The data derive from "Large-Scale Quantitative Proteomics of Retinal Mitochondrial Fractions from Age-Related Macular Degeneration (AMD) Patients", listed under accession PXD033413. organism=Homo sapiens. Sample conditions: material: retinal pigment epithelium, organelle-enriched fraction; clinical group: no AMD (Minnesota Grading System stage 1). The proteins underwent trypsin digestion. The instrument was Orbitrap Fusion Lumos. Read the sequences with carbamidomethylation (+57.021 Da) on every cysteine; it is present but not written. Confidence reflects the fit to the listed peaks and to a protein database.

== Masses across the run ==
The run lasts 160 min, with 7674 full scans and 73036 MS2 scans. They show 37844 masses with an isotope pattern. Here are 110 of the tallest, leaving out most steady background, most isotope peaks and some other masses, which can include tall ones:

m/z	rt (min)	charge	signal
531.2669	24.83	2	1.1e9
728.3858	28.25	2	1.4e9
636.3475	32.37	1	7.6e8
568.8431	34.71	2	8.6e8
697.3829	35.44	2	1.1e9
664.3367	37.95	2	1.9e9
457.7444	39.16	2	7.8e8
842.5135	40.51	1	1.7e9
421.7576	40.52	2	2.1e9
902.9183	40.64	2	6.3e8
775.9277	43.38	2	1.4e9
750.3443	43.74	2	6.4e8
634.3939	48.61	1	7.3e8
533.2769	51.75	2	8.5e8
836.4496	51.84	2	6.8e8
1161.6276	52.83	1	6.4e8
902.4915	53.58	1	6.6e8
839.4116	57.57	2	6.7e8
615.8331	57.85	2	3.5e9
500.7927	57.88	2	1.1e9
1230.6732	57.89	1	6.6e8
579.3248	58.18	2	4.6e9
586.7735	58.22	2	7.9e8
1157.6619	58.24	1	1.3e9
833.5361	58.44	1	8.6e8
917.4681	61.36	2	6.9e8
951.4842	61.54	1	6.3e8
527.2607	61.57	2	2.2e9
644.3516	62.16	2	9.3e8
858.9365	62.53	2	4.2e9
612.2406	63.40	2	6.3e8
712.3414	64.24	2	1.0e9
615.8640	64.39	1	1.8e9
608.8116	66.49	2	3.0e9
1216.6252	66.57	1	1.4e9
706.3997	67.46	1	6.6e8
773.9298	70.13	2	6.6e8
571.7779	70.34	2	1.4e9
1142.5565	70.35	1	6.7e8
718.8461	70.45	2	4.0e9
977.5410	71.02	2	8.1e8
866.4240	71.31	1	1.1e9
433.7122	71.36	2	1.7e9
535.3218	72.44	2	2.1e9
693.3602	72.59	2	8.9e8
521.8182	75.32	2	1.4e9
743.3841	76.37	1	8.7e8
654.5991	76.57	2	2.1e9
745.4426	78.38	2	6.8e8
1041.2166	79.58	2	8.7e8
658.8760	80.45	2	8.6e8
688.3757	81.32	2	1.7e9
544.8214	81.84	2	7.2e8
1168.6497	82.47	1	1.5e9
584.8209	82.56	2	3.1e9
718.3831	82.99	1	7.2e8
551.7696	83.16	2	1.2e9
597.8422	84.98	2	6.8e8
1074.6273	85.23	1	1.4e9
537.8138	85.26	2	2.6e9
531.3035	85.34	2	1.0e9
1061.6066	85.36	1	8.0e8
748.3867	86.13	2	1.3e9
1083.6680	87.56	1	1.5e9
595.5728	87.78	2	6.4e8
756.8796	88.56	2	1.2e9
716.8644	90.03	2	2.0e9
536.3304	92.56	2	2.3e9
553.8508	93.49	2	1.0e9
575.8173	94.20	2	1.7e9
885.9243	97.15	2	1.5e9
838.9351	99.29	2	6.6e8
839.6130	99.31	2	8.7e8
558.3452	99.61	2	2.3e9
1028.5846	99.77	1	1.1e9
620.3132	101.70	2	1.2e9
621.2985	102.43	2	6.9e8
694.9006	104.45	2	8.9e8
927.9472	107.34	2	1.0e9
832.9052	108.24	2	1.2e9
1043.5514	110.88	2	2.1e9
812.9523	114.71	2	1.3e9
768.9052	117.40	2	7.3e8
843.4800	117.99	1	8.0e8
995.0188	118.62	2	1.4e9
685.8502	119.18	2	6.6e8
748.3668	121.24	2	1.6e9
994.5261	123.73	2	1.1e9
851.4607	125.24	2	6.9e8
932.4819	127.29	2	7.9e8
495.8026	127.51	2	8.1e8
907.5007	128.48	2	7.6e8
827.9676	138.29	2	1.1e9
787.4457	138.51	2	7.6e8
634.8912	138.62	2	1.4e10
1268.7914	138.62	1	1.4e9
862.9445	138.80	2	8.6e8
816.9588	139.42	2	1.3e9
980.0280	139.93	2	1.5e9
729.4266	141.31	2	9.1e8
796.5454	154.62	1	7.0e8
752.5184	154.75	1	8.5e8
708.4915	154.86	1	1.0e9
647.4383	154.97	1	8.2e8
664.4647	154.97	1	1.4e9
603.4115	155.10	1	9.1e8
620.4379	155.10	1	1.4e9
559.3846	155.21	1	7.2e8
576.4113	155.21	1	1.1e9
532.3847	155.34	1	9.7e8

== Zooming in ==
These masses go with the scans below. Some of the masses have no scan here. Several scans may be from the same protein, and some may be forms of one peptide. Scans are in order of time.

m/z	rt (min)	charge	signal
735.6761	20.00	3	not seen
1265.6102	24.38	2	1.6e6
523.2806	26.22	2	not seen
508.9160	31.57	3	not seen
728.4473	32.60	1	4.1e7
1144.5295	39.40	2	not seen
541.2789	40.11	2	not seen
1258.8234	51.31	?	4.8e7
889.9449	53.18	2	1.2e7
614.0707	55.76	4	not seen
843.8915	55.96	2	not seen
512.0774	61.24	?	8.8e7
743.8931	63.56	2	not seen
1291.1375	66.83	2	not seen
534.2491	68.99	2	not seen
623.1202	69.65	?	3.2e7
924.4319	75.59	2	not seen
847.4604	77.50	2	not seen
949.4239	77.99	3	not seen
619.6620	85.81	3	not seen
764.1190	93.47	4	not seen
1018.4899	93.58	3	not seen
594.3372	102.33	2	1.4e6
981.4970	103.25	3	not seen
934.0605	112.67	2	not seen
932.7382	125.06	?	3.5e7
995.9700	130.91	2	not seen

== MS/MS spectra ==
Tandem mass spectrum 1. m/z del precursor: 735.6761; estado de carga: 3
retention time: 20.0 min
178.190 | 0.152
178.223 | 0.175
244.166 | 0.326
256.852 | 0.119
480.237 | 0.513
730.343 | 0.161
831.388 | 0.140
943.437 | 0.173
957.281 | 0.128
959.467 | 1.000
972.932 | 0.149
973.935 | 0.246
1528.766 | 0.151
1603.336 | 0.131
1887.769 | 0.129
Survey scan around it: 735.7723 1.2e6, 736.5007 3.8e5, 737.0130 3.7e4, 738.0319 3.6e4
Assignments:
244.166,y2 +PK
959.467,y8
480.237,y8²⁺
831.388,b8
943.437,y18-NH3²⁺
972.932,b19-NH3²⁺
ID: SSQDVKGEEGSAAPDQHTHPK
Confidence: toss-up
Protein: Cyclic nucleotide-gated channel beta-1 (CNGB1, Q14028), if the peptide is right

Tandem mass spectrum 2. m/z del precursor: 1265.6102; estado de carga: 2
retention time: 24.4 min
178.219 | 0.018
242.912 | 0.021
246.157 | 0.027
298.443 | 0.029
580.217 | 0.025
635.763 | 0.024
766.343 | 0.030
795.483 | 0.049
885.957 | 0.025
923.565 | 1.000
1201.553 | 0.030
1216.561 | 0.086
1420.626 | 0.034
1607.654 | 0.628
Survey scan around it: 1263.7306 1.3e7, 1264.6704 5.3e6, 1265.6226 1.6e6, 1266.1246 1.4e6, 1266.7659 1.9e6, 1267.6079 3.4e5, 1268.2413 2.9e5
Assignments:
923.565,y8
1607.654,b14
ID: QLEAEETAEFEDQSVILPPQEK
Confidence: toss-up
Protein: HEAT repeat-containing protein 4 (HEATR4, Q86WZ0), if the peptide is right

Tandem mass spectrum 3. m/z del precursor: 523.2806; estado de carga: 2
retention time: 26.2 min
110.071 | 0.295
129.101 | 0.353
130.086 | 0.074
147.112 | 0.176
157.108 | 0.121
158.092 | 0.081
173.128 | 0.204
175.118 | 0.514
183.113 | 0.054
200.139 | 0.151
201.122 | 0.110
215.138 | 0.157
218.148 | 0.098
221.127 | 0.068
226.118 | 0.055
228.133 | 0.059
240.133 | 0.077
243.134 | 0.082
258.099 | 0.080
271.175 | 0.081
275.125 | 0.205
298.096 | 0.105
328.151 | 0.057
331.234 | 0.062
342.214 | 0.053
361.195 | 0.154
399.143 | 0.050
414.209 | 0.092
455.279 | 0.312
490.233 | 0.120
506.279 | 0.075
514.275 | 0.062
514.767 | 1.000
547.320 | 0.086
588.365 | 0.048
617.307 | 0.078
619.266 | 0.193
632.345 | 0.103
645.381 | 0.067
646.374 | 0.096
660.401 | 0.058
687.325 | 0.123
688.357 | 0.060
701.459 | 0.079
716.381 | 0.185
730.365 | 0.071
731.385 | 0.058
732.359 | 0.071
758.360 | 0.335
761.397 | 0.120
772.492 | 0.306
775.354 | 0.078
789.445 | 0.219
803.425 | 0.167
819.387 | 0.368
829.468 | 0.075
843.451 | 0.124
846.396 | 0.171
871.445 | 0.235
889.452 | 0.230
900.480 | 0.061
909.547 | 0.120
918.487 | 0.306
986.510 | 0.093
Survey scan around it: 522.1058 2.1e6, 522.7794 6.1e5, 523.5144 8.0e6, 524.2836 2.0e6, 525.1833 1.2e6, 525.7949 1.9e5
Assignments:
175.118,y1 +R
761.397,y7
889.452,y8 +Q
414.209,b3 +RQE
687.325,b6 +AMA
758.360,b7 +A
871.445,b8 +L
157.108,y1-H2O
158.092,y1-NH3
271.175,y2-NH3
342.214,y3-NH3
730.365,a7
843.451,a8
514.275,prec-H2O²⁺
514.767,prec-NH3²⁺
ID: RQEAMAALR
Confidence: near certain
Protein: Solute carrier family 2, facilitated glucose transporter member 8 (SLC2A8, Q9NY64)

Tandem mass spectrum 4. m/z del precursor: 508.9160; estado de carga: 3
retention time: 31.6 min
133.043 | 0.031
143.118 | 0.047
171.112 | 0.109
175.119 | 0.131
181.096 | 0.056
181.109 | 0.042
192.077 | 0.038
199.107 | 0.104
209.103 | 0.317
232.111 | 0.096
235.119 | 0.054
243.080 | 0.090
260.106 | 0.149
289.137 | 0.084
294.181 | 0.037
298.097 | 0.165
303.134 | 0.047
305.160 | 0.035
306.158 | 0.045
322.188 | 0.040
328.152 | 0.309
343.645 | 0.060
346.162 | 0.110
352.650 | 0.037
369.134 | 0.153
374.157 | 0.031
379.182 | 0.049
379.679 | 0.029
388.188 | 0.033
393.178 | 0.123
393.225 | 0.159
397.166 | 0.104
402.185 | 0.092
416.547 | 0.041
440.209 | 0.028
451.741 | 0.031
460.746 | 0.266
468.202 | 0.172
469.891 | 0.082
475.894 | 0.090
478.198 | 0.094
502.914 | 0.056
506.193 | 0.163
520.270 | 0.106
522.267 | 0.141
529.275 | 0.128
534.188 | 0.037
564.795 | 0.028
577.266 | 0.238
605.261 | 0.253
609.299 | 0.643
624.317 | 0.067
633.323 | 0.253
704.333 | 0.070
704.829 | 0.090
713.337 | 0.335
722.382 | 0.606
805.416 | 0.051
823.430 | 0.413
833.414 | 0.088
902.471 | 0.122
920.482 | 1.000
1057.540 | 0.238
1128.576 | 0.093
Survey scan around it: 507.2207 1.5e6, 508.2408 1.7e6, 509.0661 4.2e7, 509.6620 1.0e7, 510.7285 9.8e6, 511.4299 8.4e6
Assignments:
175.119,y1 +R
322.188,y2 +F
393.225,y3 +A
522.267,y4 +E
609.299,y5 +S
722.382,y6 +L
823.430,y7 +T
920.482,y8 +P
460.746,y8²⁺
1057.540,y9 +H
529.275,y9²⁺
1128.576,y10 +A
564.795,y10²⁺
633.323,y11²⁺ +H
713.337,y12²⁺ +C
475.894,y12³⁺
260.106,b2 +VC
397.166,b3 +H
468.202,b4 +A
605.261,b5 +H
303.134,b5²⁺
402.185,b7²⁺ +PT
305.160,y2-NH3
805.416,y7-H2O
902.471,y8-H2O
451.741,y8-H2O²⁺
520.270,y9-H2O²⁺
624.317,y11-H2O²⁺
704.333,y12-H2O²⁺
704.829,y12-NH3²⁺
393.178,b7-H2O²⁺
232.111,a2
440.209,a4
577.266,a5
502.914,prec-H2O³⁺
171.112,internal PT-CO
181.096,internal PT-H2O
181.109,internal HA-CO
199.107,internal PT
209.103,internal HA
235.119,internal HP
298.097,internal CH
306.158,internal AHP
346.162,internal HAH
369.134,internal CHA
506.193,internal CHAH
133.043,immonium C(cam)
ID: VCHAHPTLSEAFR
Confidence: near certain
Protein: Dihydrolipoyl dehydrogenase, mitochondrial (DLD, P09622)

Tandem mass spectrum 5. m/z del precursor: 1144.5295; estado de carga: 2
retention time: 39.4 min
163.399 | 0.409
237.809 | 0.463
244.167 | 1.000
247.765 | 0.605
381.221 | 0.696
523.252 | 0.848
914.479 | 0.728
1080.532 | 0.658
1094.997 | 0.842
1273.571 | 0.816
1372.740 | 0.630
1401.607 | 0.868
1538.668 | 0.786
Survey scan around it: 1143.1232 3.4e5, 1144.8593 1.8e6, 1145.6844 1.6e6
Assignments:
244.167,y2 +PK
381.221,y3 +H
1273.571,y10
1401.607,y11 +Q
1538.668,y12 +H
1094.997,y17²⁺
523.252,b4
ID: VPYYINHQTQTTCWDHPK
Confidence: very likely
Protein: Utrophin (UTRN, P46939)

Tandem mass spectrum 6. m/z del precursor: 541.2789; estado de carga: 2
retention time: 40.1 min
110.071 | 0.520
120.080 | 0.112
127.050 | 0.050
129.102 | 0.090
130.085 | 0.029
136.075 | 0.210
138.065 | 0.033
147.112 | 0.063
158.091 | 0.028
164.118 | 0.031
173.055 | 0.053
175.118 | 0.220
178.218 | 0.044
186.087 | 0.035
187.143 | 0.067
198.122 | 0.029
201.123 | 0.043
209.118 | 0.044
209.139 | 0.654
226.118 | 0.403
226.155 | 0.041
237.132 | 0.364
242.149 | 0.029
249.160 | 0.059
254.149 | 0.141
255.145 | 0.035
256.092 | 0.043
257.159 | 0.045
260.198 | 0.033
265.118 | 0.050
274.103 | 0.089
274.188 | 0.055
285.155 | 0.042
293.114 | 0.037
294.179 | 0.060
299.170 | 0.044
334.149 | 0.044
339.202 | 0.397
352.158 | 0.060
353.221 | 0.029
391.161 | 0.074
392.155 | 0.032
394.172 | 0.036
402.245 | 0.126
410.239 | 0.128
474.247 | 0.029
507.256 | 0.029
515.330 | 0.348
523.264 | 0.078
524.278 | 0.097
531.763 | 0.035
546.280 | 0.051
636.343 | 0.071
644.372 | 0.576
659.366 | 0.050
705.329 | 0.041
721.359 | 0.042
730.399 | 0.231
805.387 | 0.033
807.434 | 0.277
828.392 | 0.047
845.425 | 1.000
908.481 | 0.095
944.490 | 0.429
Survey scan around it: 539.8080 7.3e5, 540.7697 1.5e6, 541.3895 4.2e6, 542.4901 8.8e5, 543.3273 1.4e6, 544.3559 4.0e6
Assignments:
175.118,y1 +R
546.280,y4 +NAW
659.366,y5 +L
730.399,y6 +A
845.425,y7 +D
944.490,y8 +V
237.132,b2 +HV
352.158,b3 +D
721.359,b7
158.091,y1-NH3
828.392,y7-NH3
334.149,b3-H2O
209.139,a2
186.087,internal NA
299.170,internal ALN
110.071,immonium H
ID: HVDALNAWR
Confidence: near certain
Protein: Protein O-mannosyl-transferase TMTC4 (TMTC4, Q5T4D3)
Further peaks fit a co-eluting peptide: GDTYELQVR [z=2] - b2 173.055, b3 274.103, y2 274.188, y3 402.245, y4 515.330, y5 644.372, y6 807.434, y7 908.481

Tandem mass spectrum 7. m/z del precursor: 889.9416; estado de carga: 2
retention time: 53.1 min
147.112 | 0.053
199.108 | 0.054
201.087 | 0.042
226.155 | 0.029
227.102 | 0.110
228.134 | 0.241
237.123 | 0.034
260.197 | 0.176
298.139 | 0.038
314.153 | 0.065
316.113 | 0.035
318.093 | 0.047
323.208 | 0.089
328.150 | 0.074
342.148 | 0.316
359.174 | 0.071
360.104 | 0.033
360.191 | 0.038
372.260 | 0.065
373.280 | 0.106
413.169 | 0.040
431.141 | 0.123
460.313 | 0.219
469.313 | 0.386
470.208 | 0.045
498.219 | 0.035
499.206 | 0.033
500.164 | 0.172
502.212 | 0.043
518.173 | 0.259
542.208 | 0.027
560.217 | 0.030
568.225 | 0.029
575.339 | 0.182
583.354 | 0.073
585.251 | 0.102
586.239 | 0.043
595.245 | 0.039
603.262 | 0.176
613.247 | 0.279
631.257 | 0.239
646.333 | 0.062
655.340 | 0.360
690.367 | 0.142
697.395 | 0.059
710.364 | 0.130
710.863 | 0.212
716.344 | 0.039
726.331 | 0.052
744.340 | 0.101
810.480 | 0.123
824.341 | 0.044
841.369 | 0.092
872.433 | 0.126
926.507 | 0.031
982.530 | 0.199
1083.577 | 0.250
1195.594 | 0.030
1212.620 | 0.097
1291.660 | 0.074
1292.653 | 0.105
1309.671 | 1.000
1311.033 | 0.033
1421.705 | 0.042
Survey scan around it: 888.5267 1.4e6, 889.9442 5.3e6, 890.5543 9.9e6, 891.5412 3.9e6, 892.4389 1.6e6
Assignments:
147.112,y1 +K
372.260,y3 +PK
469.313,y4 +P
583.354,y5 +N
697.395,y6 +N
810.480,y7 +L
982.530,y9 +GD
1083.577,y10 +T
1212.620,y11 +E
1309.671,y12 +P
655.340,y12²⁺
359.174,b3 +CVV
470.208,b4 +Q(-17.03)
1195.594,y11-NH3
1291.660,y12-H2O
1292.653,y12-NH3
646.333,y12-H2O²⁺
199.108,internal PE-CO
226.155,internal PK
227.102,internal PE
228.134,internal LN
323.208,internal PPK
328.150,internal PET
ID: CVVQ(-17.03)PETGDLNNPPKK
Confidence: likely
Protein: Inositol 1,4,5-trisphosphate-gated calcium channel ITPR1 (ITPR1, Q14643), if the peptide is right

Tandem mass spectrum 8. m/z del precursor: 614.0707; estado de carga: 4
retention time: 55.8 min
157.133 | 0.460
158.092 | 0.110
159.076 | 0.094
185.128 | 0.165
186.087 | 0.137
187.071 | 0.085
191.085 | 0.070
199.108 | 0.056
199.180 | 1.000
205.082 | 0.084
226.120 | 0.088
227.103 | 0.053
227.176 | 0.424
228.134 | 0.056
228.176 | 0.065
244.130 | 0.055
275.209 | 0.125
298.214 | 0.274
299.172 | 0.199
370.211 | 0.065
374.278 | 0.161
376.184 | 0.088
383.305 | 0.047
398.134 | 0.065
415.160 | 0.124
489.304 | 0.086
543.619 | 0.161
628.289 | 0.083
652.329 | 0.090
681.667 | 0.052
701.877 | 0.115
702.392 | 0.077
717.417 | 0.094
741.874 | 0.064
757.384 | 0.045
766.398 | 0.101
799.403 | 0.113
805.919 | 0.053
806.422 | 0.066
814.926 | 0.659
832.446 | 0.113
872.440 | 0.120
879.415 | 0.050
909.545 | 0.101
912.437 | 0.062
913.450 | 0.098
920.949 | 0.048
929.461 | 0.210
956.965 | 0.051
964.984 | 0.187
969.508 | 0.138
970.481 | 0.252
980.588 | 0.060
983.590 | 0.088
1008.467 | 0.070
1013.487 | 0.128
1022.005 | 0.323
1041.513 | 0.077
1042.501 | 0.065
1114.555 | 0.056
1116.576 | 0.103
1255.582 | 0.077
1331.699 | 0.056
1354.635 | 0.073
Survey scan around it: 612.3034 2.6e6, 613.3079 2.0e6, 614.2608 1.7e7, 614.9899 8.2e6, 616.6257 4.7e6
Assignments:
275.209,y2 +KK
374.278,y3 +V
489.304,y4 +D
717.417,y6 +ID
832.446,y7 +D
969.508,y8 +H
1116.576,y9 +F
1331.699,y11 +SK
701.877,y12²⁺ +A
766.398,y13²⁺ +E
814.926,y14²⁺ +P
543.619,y14³⁺
872.440,y15²⁺ +D
929.461,y16²⁺ +N
964.984,y17²⁺ +A
1022.005,y18²⁺ +N
681.667,y18³⁺
227.176,b2 +LI
298.214,b3 +A
757.384,y13-H2O²⁺
805.919,y14-H2O²⁺
806.422,y14-NH3²⁺
920.949,y16-NH3²⁺
1013.487,y18-NH3²⁺
199.180,a2
157.133,internal IA-CO
158.092,internal NA-CO
159.076,internal AS
185.128,internal IA
186.087,internal NA
199.108,internal PE-CO
227.103,internal PE
228.134,internal IN
299.172,internal AIN
370.211,internal AINA
415.160,internal NAND
ID: LIAINANDPEASKFHDIDDVKK
Confidence: near certain
Protein: Inorganic pyrophosphatase 2, mitochondrial (PPA2, Q9H2U2)

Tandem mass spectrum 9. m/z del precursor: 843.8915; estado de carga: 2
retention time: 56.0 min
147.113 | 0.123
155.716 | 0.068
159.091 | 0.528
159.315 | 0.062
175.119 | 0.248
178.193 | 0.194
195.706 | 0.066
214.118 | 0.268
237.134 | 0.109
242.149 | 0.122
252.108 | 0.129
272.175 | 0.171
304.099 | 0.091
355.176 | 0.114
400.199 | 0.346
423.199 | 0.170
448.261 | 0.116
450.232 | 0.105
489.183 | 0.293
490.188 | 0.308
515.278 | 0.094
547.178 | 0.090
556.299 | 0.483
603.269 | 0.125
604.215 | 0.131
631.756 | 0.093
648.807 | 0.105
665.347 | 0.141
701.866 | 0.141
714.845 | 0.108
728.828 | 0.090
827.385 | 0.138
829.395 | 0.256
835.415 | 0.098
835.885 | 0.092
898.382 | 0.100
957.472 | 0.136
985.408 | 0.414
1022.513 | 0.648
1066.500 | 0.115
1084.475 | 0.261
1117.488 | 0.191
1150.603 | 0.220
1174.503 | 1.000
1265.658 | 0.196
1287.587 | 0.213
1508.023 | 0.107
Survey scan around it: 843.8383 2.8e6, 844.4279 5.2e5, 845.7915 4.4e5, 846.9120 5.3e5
Assignments:
175.119,y1 +R
556.299,y4 +PHF
829.395,y7 +GSE
1117.488,y9 +CQ
1174.503,y10 +G
1287.587,y11 +I
214.118,b2 +VN
400.199,b3 +W
728.828,y12-NH3²⁺
898.382,b8-NH3
159.091,immonium W
ID: VNWIGCQGSEPHFR
Confidence: near certain
Protein: Sulfhydryl oxidase 1 (QSOX1, O00391)
Further peaks fit a co-eluting peptide: GEVHNKPSGFWGMIK [z=2] - y1 147.113, b4 423.199, y4 448.261, y9 1022.513, y10 1150.603

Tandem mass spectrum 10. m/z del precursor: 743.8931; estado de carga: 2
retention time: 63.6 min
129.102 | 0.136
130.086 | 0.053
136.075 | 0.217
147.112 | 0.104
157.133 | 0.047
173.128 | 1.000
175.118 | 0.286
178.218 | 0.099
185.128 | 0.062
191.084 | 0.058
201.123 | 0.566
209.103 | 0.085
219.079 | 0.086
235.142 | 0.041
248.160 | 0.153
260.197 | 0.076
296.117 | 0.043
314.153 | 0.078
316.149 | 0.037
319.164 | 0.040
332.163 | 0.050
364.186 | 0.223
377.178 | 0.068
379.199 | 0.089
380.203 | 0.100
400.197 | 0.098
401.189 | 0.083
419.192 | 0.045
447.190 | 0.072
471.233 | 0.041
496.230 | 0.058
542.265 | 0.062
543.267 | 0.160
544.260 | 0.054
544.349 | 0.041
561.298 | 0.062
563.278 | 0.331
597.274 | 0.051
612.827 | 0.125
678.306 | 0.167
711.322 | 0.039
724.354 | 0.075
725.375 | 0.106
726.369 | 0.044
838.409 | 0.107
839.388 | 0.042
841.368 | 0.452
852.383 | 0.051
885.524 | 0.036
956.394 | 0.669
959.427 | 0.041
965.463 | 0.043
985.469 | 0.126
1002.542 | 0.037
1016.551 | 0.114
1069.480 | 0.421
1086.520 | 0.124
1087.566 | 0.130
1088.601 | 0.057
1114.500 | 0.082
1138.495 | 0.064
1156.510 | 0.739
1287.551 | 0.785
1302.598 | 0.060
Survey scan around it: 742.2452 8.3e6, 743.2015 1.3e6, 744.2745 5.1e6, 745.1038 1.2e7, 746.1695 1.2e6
Assignments:
147.112,y1 +K
260.197,y2 +L
544.349,y5 +GNI
1016.551,y9
612.827,y11²⁺ +HA
400.197,b3 +YVH
471.233,b4 +A
1114.500,b10
129.102,y1-H2O
130.086,y1-NH3
235.142,a2
136.075,immonium Y
ID: YVHAMNNLGNILK
Confidence: very likely
Protein: Protein O-mannosyl-transferase TMTC4 (TMTC4, Q5T4D3)
Further peaks fit a co-eluting peptide: TVMSLDYDSVSDR [z=2] - y1 175.118, b2 201.123, b3 332.163, y3 377.178, b4 419.192, y5 563.278, y6 678.306, y7 841.368, y8 956.394, y9 1069.480, y10 1156.510, y11 1287.551

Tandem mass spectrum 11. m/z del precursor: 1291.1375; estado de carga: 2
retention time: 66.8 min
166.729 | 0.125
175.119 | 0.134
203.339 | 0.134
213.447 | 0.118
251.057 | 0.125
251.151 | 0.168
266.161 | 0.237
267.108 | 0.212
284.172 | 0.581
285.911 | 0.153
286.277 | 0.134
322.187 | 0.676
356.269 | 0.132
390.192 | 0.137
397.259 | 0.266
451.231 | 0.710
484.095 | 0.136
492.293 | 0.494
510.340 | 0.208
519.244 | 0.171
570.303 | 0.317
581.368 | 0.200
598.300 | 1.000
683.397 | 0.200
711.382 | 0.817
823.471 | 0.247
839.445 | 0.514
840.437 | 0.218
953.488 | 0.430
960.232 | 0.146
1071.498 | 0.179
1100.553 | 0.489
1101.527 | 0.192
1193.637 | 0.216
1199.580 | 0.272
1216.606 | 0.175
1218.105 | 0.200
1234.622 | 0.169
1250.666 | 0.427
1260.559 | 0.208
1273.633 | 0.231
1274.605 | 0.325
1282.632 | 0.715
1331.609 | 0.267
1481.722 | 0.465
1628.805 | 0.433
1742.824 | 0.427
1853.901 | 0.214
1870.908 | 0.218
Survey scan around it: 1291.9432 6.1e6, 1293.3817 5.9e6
Assignments:
284.172,y2 +HK
397.259,y3 +L
510.340,y4 +L
581.368,y5 +A
823.471,y7 +NQ
1193.637,y10 +NQQ
1250.666,y11 +G
1481.722,y13 +CA
1628.805,y14 +F
1742.824,y15 +N
1870.908,y16 +Q
1234.622,y21²⁺
322.187,b3 +LAH
451.231,b4 +E
598.300,b5 +F
711.382,b6 +L
839.445,b7 +Q
953.488,b8 +N
1100.553,b9 +F
1260.559,b10 +C
1331.609,b11 +A
1218.105,b21²⁺
266.161,y2-H2O
1853.901,y16-NH3
570.303,a5
1282.632,prec-NH3²⁺
251.151,internal LH
267.108,internal HE
ID: LAHEFLQNFCAGNQQNQALLHK
Confidence: near certain
Protein: Inositol 1,4,5-trisphosphate-gated calcium channel ITPR1 (ITPR1, Q14643)

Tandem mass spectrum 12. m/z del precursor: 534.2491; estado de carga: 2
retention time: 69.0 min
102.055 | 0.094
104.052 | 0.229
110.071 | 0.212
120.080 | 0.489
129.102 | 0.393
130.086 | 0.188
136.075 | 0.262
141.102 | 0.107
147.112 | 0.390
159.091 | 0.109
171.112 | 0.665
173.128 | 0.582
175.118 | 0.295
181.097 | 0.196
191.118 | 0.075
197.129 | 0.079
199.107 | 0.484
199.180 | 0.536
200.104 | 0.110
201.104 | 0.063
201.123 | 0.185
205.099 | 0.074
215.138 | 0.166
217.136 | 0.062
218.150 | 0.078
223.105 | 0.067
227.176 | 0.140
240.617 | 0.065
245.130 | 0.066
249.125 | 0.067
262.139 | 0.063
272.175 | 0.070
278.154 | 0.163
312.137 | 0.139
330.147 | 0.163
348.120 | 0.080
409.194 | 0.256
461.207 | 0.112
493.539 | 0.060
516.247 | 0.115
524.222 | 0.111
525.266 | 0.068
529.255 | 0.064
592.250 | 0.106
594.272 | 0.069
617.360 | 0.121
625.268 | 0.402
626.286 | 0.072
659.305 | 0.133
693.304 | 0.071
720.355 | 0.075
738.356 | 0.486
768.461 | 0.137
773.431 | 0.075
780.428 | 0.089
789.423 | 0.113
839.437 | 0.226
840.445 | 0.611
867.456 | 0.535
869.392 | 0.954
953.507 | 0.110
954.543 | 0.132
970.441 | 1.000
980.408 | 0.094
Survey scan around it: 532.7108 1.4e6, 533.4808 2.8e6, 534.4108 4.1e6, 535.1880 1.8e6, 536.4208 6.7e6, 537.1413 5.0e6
Assignments:
147.112,y1 +K
278.154,y2 +M
409.194,y3 +M
524.222,y4 +D
625.268,y5 +T
738.356,y6 +L
869.392,y7 +M
970.441,y8 +T
199.107,b2 +PT
330.147,b3 +M
659.305,b6 +LTD
129.102,y1-H2O
130.086,y1-NH3
181.097,b2-H2O
312.137,b3-H2O
171.112,a2
197.129,internal LT-H2O
215.138,internal LT
217.136,internal ML-CO
245.130,internal ML
348.120,internal TDM
461.207,internal MLTD
104.052,immonium M
ID: PTMLTDMMK
Confidence: near certain
Protein: ER membrane protein complex subunit 3 (EMC3, Q9P0I2)

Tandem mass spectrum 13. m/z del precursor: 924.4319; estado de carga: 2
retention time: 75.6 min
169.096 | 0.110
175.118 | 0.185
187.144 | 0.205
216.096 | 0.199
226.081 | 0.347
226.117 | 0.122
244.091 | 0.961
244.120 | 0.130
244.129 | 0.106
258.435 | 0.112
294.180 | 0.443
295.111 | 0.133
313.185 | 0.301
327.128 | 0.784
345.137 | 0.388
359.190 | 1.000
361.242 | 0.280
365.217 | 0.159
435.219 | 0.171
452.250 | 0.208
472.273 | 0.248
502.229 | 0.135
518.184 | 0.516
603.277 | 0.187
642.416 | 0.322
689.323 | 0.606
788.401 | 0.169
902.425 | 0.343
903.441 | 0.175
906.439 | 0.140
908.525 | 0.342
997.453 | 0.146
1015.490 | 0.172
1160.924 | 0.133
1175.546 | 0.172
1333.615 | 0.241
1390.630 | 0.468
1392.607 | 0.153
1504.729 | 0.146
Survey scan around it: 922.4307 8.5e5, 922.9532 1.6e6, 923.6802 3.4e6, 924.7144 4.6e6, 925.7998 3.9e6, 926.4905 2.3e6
Assignments:
359.190,y3 +PS(+27.99)K
472.273,y4 +I
689.323,y6 +GC
902.425,y8 +NV
1175.546,y10 +CL
1333.615,y12 +GT
1390.630,y13 +G
244.091,b2 +NE
345.137,b3 +T
244.129,y2-H2O
226.081,b2-H2O
327.128,b3-H2O
216.096,a2
ID: NETLGGTCLNVGCIPS(+27.99)K
Confidence: very likely
Protein: Dihydrolipoyl dehydrogenase, mitochondrial (DLD, P09622)

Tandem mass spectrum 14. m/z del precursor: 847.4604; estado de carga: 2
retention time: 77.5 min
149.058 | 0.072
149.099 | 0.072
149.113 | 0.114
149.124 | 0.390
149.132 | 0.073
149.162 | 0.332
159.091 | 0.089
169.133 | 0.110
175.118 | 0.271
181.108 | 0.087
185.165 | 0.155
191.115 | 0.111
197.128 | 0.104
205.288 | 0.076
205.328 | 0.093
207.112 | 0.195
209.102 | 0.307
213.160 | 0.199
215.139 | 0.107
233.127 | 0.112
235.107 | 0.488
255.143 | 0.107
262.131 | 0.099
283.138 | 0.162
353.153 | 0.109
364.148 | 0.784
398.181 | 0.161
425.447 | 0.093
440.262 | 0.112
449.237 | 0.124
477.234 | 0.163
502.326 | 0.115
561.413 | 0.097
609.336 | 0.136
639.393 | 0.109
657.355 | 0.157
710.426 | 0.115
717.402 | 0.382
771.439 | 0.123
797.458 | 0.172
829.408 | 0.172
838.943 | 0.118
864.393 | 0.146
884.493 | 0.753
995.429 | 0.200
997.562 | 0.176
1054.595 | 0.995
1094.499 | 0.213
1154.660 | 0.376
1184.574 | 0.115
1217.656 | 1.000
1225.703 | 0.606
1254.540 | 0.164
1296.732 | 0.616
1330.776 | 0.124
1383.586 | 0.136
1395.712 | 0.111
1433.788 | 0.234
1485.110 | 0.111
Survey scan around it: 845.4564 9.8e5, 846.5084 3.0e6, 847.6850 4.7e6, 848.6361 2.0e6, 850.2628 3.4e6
Assignments:
175.118,y1 +R
440.262,y4 +PAP
771.439,y7 +FLA
1154.660,y11
1225.703,y12 +A
1296.732,y13 +A
1433.788,y14 +H
717.402,y14²⁺
398.181,b3 +YPH
255.143,y2-NH3
233.127,a2
838.943,prec-NH3²⁺
ID: YPHAAVNGLFLAPAPR
Confidence: very likely
Protein: ER membrane protein complex subunit 9 (EMC9, Q9Y3B6)
Further peaks fit a co-eluting peptide: YAEIYGISSAHTLLR [z=2] - b2 235.107, b3 364.148, b4 477.234, y5 639.393, y6 710.426, y7 797.458, y8 884.493, y10 1054.595, y11 1217.656

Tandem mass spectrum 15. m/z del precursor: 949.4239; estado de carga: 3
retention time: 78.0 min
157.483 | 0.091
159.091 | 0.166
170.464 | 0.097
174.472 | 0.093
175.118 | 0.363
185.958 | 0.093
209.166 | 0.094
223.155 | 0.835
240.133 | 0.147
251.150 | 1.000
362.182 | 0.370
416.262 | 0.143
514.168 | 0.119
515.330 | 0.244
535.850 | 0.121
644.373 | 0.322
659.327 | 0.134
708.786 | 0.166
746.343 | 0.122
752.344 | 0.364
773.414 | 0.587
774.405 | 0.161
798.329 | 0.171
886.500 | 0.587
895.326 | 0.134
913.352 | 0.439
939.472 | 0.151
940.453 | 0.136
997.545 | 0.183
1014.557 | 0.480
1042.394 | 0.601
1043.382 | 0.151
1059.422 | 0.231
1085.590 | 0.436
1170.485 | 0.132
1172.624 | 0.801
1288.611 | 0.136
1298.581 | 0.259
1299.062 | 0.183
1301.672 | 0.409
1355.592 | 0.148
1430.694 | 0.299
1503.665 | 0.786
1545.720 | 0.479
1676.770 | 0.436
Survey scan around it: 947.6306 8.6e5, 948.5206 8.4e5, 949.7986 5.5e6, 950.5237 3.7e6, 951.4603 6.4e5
Assignments:
175.118,y1 +R
416.262,y3 +LQ
515.330,y4 +V
644.373,y5 +E
773.414,y6 +E
886.500,y7 +I
1014.557,y8 +Q
1085.590,y9 +A
1172.624,y10 +S
1301.672,y11 +E
1430.694,y12 +E
1545.720,y13 +D
1676.770,y14 +M
1298.581,y22²⁺
251.150,b2 +HL
798.329,b7
913.352,b8 +D
1042.394,b9 +E
1170.485,b10 +K
708.786,b12²⁺ +MD
997.545,y8-NH3
362.182,b3-H2O
223.155,a2
ID: HLESSDEDEKMDEESAQIEEVLQR
Confidence: near certain
Protein: Utrophin (UTRN, P46939)

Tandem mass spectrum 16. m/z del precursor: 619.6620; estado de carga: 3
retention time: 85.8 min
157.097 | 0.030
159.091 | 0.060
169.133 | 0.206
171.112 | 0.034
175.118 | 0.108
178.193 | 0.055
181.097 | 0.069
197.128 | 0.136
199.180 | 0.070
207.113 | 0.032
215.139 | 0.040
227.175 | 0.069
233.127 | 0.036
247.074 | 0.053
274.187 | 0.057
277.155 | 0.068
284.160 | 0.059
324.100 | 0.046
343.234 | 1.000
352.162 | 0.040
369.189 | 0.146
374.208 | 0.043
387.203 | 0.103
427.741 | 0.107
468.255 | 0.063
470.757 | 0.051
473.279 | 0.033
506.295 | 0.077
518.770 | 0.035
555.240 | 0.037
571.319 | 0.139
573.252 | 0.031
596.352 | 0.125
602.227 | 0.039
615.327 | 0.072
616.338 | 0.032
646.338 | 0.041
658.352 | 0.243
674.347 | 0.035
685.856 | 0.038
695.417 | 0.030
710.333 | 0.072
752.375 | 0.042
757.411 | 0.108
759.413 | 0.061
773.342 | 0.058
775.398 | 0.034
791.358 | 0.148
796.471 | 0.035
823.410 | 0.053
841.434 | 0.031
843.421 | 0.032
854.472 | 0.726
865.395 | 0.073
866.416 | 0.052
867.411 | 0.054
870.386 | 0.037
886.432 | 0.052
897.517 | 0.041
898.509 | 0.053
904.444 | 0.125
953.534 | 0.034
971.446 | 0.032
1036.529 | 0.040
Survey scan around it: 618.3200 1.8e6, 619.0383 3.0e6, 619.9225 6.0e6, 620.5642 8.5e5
Assignments:
175.118,y1 +R
274.187,y2 +V
571.319,y5 +PAE
658.352,y6 +S
757.411,y7 +V
854.472,y8 +P
427.741,y8²⁺
953.534,y9 +V
573.252,b5
791.358,b7 +FA
904.444,b8 +I
277.155,y5-H2O²⁺
555.240,b5-H2O
773.342,b7-H2O
886.432,b8-H2O
284.160,internal PVS
ID: EDKEAFAIVPVSPAEVR
Confidence: near certain
Protein: Inositol 1,4,5-trisphosphate-gated calcium channel ITPR1 (ITPR1, Q14643)

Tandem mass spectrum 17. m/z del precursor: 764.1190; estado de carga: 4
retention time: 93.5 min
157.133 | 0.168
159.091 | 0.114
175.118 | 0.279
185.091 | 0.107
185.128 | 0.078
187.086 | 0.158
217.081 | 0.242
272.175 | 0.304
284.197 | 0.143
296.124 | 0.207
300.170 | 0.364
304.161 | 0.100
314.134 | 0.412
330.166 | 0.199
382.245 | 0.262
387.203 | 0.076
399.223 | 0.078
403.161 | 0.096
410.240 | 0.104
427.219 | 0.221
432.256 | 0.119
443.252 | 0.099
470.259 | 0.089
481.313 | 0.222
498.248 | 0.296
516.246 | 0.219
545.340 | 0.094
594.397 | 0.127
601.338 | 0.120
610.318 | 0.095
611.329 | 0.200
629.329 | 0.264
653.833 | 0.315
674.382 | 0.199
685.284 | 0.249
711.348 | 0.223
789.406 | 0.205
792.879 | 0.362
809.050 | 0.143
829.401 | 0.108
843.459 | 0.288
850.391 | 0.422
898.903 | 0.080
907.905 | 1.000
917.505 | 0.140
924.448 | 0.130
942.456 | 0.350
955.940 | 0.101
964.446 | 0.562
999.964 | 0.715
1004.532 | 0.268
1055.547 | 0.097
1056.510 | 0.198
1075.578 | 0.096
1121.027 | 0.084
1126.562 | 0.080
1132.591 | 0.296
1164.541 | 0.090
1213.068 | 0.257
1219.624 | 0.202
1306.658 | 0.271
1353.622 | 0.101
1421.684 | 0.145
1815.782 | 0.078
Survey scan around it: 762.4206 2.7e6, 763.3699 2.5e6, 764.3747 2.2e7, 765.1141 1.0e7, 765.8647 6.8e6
Assignments:
175.118,y1 +R
304.161,y2 +E
432.256,y3 +K
545.340,y4 +I
674.382,y5 +E
789.406,y6 +D
917.505,y7 +K
1004.532,y8 +S
1075.578,y9 +A
1132.591,y10 +G
1219.624,y11 +S
610.318,y11²⁺
1306.658,y12 +S
653.833,y12²⁺
1421.684,y13 +D
711.348,y13²⁺
792.879,y14²⁺ +Y
850.391,y15²⁺ +D
907.905,y16²⁺ +D
964.446,y17²⁺ +I
999.964,y18²⁺ +A
1056.510,y19²⁺ +I
1121.027,y20²⁺ +E
1164.541,y21²⁺ +S
1213.068,y22²⁺ +P
809.050,y22³⁺
300.170,b2 +LW
387.203,b3 +S
516.246,b4 +E
629.329,b5 +I
942.456,b8 +PSE
1055.547,b9 +I
898.903,y16-H2O²⁺
955.940,y17-NH3²⁺
924.448,b8-H2O
272.175,a2
601.338,a5
157.133,internal IA-CO
185.091,internal PS
185.128,internal IA
217.081,internal SE
296.124,internal PSE-H2O
314.134,internal PSE
330.166,internal SEI
403.161,internal WSE
427.219,internal SEIP
159.091,immonium W
ID: LWSEIPSEIAIDDYDSSGASKDEIKER
Confidence: near certain
Protein: Inositol 1,4,5-trisphosphate-gated calcium channel ITPR1 (ITPR1, Q14643)

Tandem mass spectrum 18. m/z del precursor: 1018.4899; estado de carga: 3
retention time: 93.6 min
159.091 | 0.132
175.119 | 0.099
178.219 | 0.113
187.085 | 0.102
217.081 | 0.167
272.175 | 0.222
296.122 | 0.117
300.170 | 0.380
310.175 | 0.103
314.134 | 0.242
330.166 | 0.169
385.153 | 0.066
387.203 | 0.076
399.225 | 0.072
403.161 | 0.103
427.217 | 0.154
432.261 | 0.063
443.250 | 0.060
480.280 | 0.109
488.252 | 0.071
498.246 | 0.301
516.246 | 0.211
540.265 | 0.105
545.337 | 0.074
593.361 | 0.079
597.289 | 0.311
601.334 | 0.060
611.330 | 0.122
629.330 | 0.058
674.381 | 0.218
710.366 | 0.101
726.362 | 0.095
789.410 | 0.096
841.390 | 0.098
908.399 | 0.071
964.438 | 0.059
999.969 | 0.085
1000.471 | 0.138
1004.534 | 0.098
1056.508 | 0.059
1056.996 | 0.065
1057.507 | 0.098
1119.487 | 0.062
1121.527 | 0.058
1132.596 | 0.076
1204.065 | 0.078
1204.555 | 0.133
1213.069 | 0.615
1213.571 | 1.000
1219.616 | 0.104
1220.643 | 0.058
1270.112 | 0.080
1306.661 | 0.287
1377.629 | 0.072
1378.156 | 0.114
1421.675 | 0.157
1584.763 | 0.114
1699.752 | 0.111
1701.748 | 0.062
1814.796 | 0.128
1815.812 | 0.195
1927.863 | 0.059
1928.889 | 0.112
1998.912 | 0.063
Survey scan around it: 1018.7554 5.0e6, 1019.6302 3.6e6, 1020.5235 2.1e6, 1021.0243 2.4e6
Same neutral mass as scan 17, in a different charge state and at about the same time. Recurring here: that scan's y10, y11, y12, y13, y17²⁺, y18²⁺, y19²⁺ and y22²⁺.
Assignments:
175.119,y1 +R
432.261,y3 +KE
545.337,y4 +I
674.381,y5 +E
789.410,y6 +D
1004.534,y8 +SK
1132.596,y10 +GA
1219.616,y11 +S
1306.661,y12 +S
1421.675,y13 +D
1584.763,y14 +Y
1699.752,y15 +D
1814.796,y16 +D
1927.863,y17 +I
964.438,y17²⁺
1998.912,y18 +A
999.969,y18²⁺
1056.508,y19²⁺ +I
1213.069,y22²⁺ +PSE
1377.629,y25²⁺ +SEI
300.170,b2 +LW
387.203,b3 +S
516.246,b4 +E
629.330,b5 +I
841.390,y15-H2O²⁺
1204.065,y22-H2O²⁺
1204.555,y22-NH3²⁺
611.330,b5-H2O
272.175,a2
488.252,a4
601.334,a5
217.081,internal SE
296.122,internal PSE-H2O
314.134,internal PSE
330.166,internal SEI
403.161,internal WSE
427.217,internal SEIP
159.091,immonium W
1000.471,y18²⁺ isotope
1213.571,y22²⁺ isotope
1815.812,y16 isotope
ID: LWSEIPSEIAIDDYDSSGASKDEIKER
Confidence: near certain
Protein: Inositol 1,4,5-trisphosphate-gated calcium channel ITPR1 (ITPR1, Q14643)

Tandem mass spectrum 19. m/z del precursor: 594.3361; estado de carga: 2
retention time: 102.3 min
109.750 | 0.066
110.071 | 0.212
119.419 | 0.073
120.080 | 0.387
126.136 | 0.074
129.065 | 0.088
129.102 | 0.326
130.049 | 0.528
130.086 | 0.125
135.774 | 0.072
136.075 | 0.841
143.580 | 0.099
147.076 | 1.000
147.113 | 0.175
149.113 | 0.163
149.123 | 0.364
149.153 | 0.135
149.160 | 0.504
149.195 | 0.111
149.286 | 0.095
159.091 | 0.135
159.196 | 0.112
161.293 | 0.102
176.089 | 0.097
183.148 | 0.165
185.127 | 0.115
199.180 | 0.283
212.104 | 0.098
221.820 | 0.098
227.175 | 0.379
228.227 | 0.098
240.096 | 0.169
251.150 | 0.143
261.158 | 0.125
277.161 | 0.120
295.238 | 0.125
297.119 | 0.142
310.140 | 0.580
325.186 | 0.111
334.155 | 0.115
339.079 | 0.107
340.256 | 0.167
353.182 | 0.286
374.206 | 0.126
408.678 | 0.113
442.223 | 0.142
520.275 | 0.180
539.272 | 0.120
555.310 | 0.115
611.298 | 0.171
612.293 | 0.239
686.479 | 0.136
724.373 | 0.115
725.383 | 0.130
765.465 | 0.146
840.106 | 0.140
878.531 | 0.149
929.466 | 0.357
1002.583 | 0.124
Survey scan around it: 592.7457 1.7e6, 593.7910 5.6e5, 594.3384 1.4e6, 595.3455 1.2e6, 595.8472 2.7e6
Assignments:
147.076,y1 +Q
310.140,y2 +Y
520.275,y4 +PL
227.175,b2 +LL
340.256,b3 +I
878.531,b8
129.065,y1-H2O
130.049,y1-NH3
199.180,a2
374.206,internal PLY
136.075,immonium Y
ID: LLIAQEPLYQ
Confidence: near certain
Protein: Utrophin (UTRN, P46939)

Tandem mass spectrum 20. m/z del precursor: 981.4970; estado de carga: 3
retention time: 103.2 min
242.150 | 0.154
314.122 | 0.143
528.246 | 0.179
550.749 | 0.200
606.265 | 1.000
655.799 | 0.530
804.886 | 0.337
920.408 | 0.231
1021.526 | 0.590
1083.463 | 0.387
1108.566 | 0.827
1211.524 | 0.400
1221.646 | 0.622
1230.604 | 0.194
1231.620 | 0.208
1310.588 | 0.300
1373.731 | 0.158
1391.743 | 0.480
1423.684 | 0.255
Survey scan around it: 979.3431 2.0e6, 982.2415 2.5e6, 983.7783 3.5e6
Assignments:
1021.526,y9
1108.566,y10 +S
1221.646,y11 +I
1391.743,y13 +GI
920.408,b8
1083.463,b9 +Y
1211.524,b10 +Q
606.265,b10²⁺
1310.588,b11 +V
655.799,b11²⁺
1423.684,b12 +I
804.886,b14²⁺ +QG
1373.731,y13-H2O
242.150,internal IQ
ID: DHLHQTGMYQVIQGIISPVNDTYGKK
Confidence: very likely
Protein: Nicotinamide/nicotinic acid mononucleotide adenylyltransferase 3 (NMNAT3, Q96T66)

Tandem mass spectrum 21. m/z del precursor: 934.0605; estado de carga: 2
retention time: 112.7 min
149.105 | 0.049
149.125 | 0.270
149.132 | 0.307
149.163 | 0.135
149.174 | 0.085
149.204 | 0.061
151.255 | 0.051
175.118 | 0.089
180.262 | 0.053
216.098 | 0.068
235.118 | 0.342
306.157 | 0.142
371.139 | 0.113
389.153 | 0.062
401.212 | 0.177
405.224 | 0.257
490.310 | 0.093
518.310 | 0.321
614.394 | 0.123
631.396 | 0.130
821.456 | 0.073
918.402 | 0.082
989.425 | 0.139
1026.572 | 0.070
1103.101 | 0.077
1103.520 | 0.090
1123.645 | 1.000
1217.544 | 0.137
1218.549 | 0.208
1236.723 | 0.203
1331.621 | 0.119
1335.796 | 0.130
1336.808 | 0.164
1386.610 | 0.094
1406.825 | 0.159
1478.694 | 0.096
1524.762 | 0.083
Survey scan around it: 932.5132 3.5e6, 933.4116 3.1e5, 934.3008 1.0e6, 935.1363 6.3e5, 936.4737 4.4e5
Assignments:
175.118,y1 +R
614.394,y6
1123.645,y11
1236.723,y12 +L
1335.796,y13 +V
1406.825,y14 +A
631.396,b6
306.157,internal PHA
405.224,internal PHAV
518.310,internal PHAVL
1336.808,y13 isotope
ID: LIPHAVLPPTVDVVALGR
Confidence: very likely
Protein: NHS-like protein 3 (NHSL3, Q9P206)

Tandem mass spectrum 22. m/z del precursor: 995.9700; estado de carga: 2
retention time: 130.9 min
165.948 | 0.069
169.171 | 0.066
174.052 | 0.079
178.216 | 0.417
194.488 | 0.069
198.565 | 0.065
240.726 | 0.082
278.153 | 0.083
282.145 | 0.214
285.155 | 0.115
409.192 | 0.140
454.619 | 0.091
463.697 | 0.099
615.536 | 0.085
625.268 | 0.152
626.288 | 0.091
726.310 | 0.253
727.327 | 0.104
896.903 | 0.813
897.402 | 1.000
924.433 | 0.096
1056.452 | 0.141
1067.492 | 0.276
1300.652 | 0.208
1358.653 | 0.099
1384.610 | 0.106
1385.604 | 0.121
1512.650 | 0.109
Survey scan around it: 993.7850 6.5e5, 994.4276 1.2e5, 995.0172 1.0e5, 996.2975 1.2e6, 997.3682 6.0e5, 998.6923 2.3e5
Relative to scan 12, the neutral mass is about 923.44 Da heavier. The peaks in common include that scan's y2, y3 and y5.
Assignments:
278.153,y2 +MK
409.192,y3 +M
625.268,y5 +TD
1067.492,y9
896.903,y16²⁺
282.145,internal PPS
897.402,y16²⁺ isotope
ID: VVPPSPMTDPTMLTDMMK
Confidence: very likely
Protein: ER membrane protein complex subunit 3 (EMC3, Q9P0I2)

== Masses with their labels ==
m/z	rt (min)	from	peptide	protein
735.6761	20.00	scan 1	SSQDVKGEEGSAAPDQHTHPK (uncertain)	CNGB1, if the peptide is right
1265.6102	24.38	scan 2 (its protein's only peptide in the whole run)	QLEAEETAEFEDQSVILPPQEK (uncertain)	HEATR4, if the peptide is right (rests on one peptide)
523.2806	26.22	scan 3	RQEAMAALR	SLC2A8
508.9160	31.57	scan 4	VCHAHPTLSEAFR	DLD
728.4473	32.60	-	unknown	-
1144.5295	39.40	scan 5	VPYYINHQTQTTCWDHPK	UTRN
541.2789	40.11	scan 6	HVDALNAWR	TMTC4
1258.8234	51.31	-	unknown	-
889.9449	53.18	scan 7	CVVQ(-17.03)PETGDLNNPPKK (uncertain)	ITPR1, if the peptide is right
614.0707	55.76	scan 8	LIAINANDPEASKFHDIDDVKK	PPA2
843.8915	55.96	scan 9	VNWIGCQGSEPHFR	QSOX1
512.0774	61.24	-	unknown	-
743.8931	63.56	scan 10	YVHAMNNLGNILK	TMTC4
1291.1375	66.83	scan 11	LAHEFLQNFCAGNQQNQALLHK	ITPR1
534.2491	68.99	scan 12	PTMLTDMMK	EMC3
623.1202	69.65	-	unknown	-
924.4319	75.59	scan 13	NETLGGTCLNVGCIPS(+27.99)K	DLD
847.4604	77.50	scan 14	YPHAAVNGLFLAPAPR	EMC9
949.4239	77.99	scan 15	HLESSDEDEKMDEESAQIEEVLQR	UTRN
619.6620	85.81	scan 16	EDKEAFAIVPVSPAEVR	ITPR1
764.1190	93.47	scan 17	LWSEIPSEIAIDDYDSSGASKDEIKER	ITPR1
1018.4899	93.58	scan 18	LWSEIPSEIAIDDYDSSGASKDEIKER	ITPR1
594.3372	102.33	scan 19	LLIAQEPLYQ	UTRN
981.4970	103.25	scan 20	DHLHQTGMYQVIQGIISPVNDTYGKK	NMNAT3
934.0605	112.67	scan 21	LIPHAVLPPTVDVVALGR	NHSL3
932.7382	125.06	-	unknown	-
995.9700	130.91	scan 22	VVPPSPMTDPTMLTDMMK	EMC3

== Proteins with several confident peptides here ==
- Scans 4 and 13: 2 peptides of Dihydrolipoyl dehydrogenase, mitochondrial (DLD, P09622). These scans cover residues 73-89 and 483-495 of its 509 residues.
- Scans 5, 15 and 19: 3 peptides of Utrophin (UTRN, P46939). These scans cover residues 1749-1758, 1792-1815 and 2827-2844 of its 3433 residues.
- Scans 6 and 10: 2 peptides of Protein O-mannosyl-transferase TMTC4 (TMTC4, Q5T4D3). These scans cover residues 515-527 and 600-608 of its 741 residues.
- Scans 11, 16, 17 and 18: 3 peptides of Inositol 1,4,5-trisphosphate-gated calcium channel ITPR1 (ITPR1, Q14643). These scans cover residues 425-441, 807-833 and 1246-1267 of its 2758 residues. Scan 7 may belong here too.
- Scans 12 and 22: 2 peptides of ER membrane protein complex subunit 3 (EMC3, Q9P0I2). These scans cover residues 95-112 of its 261 residues.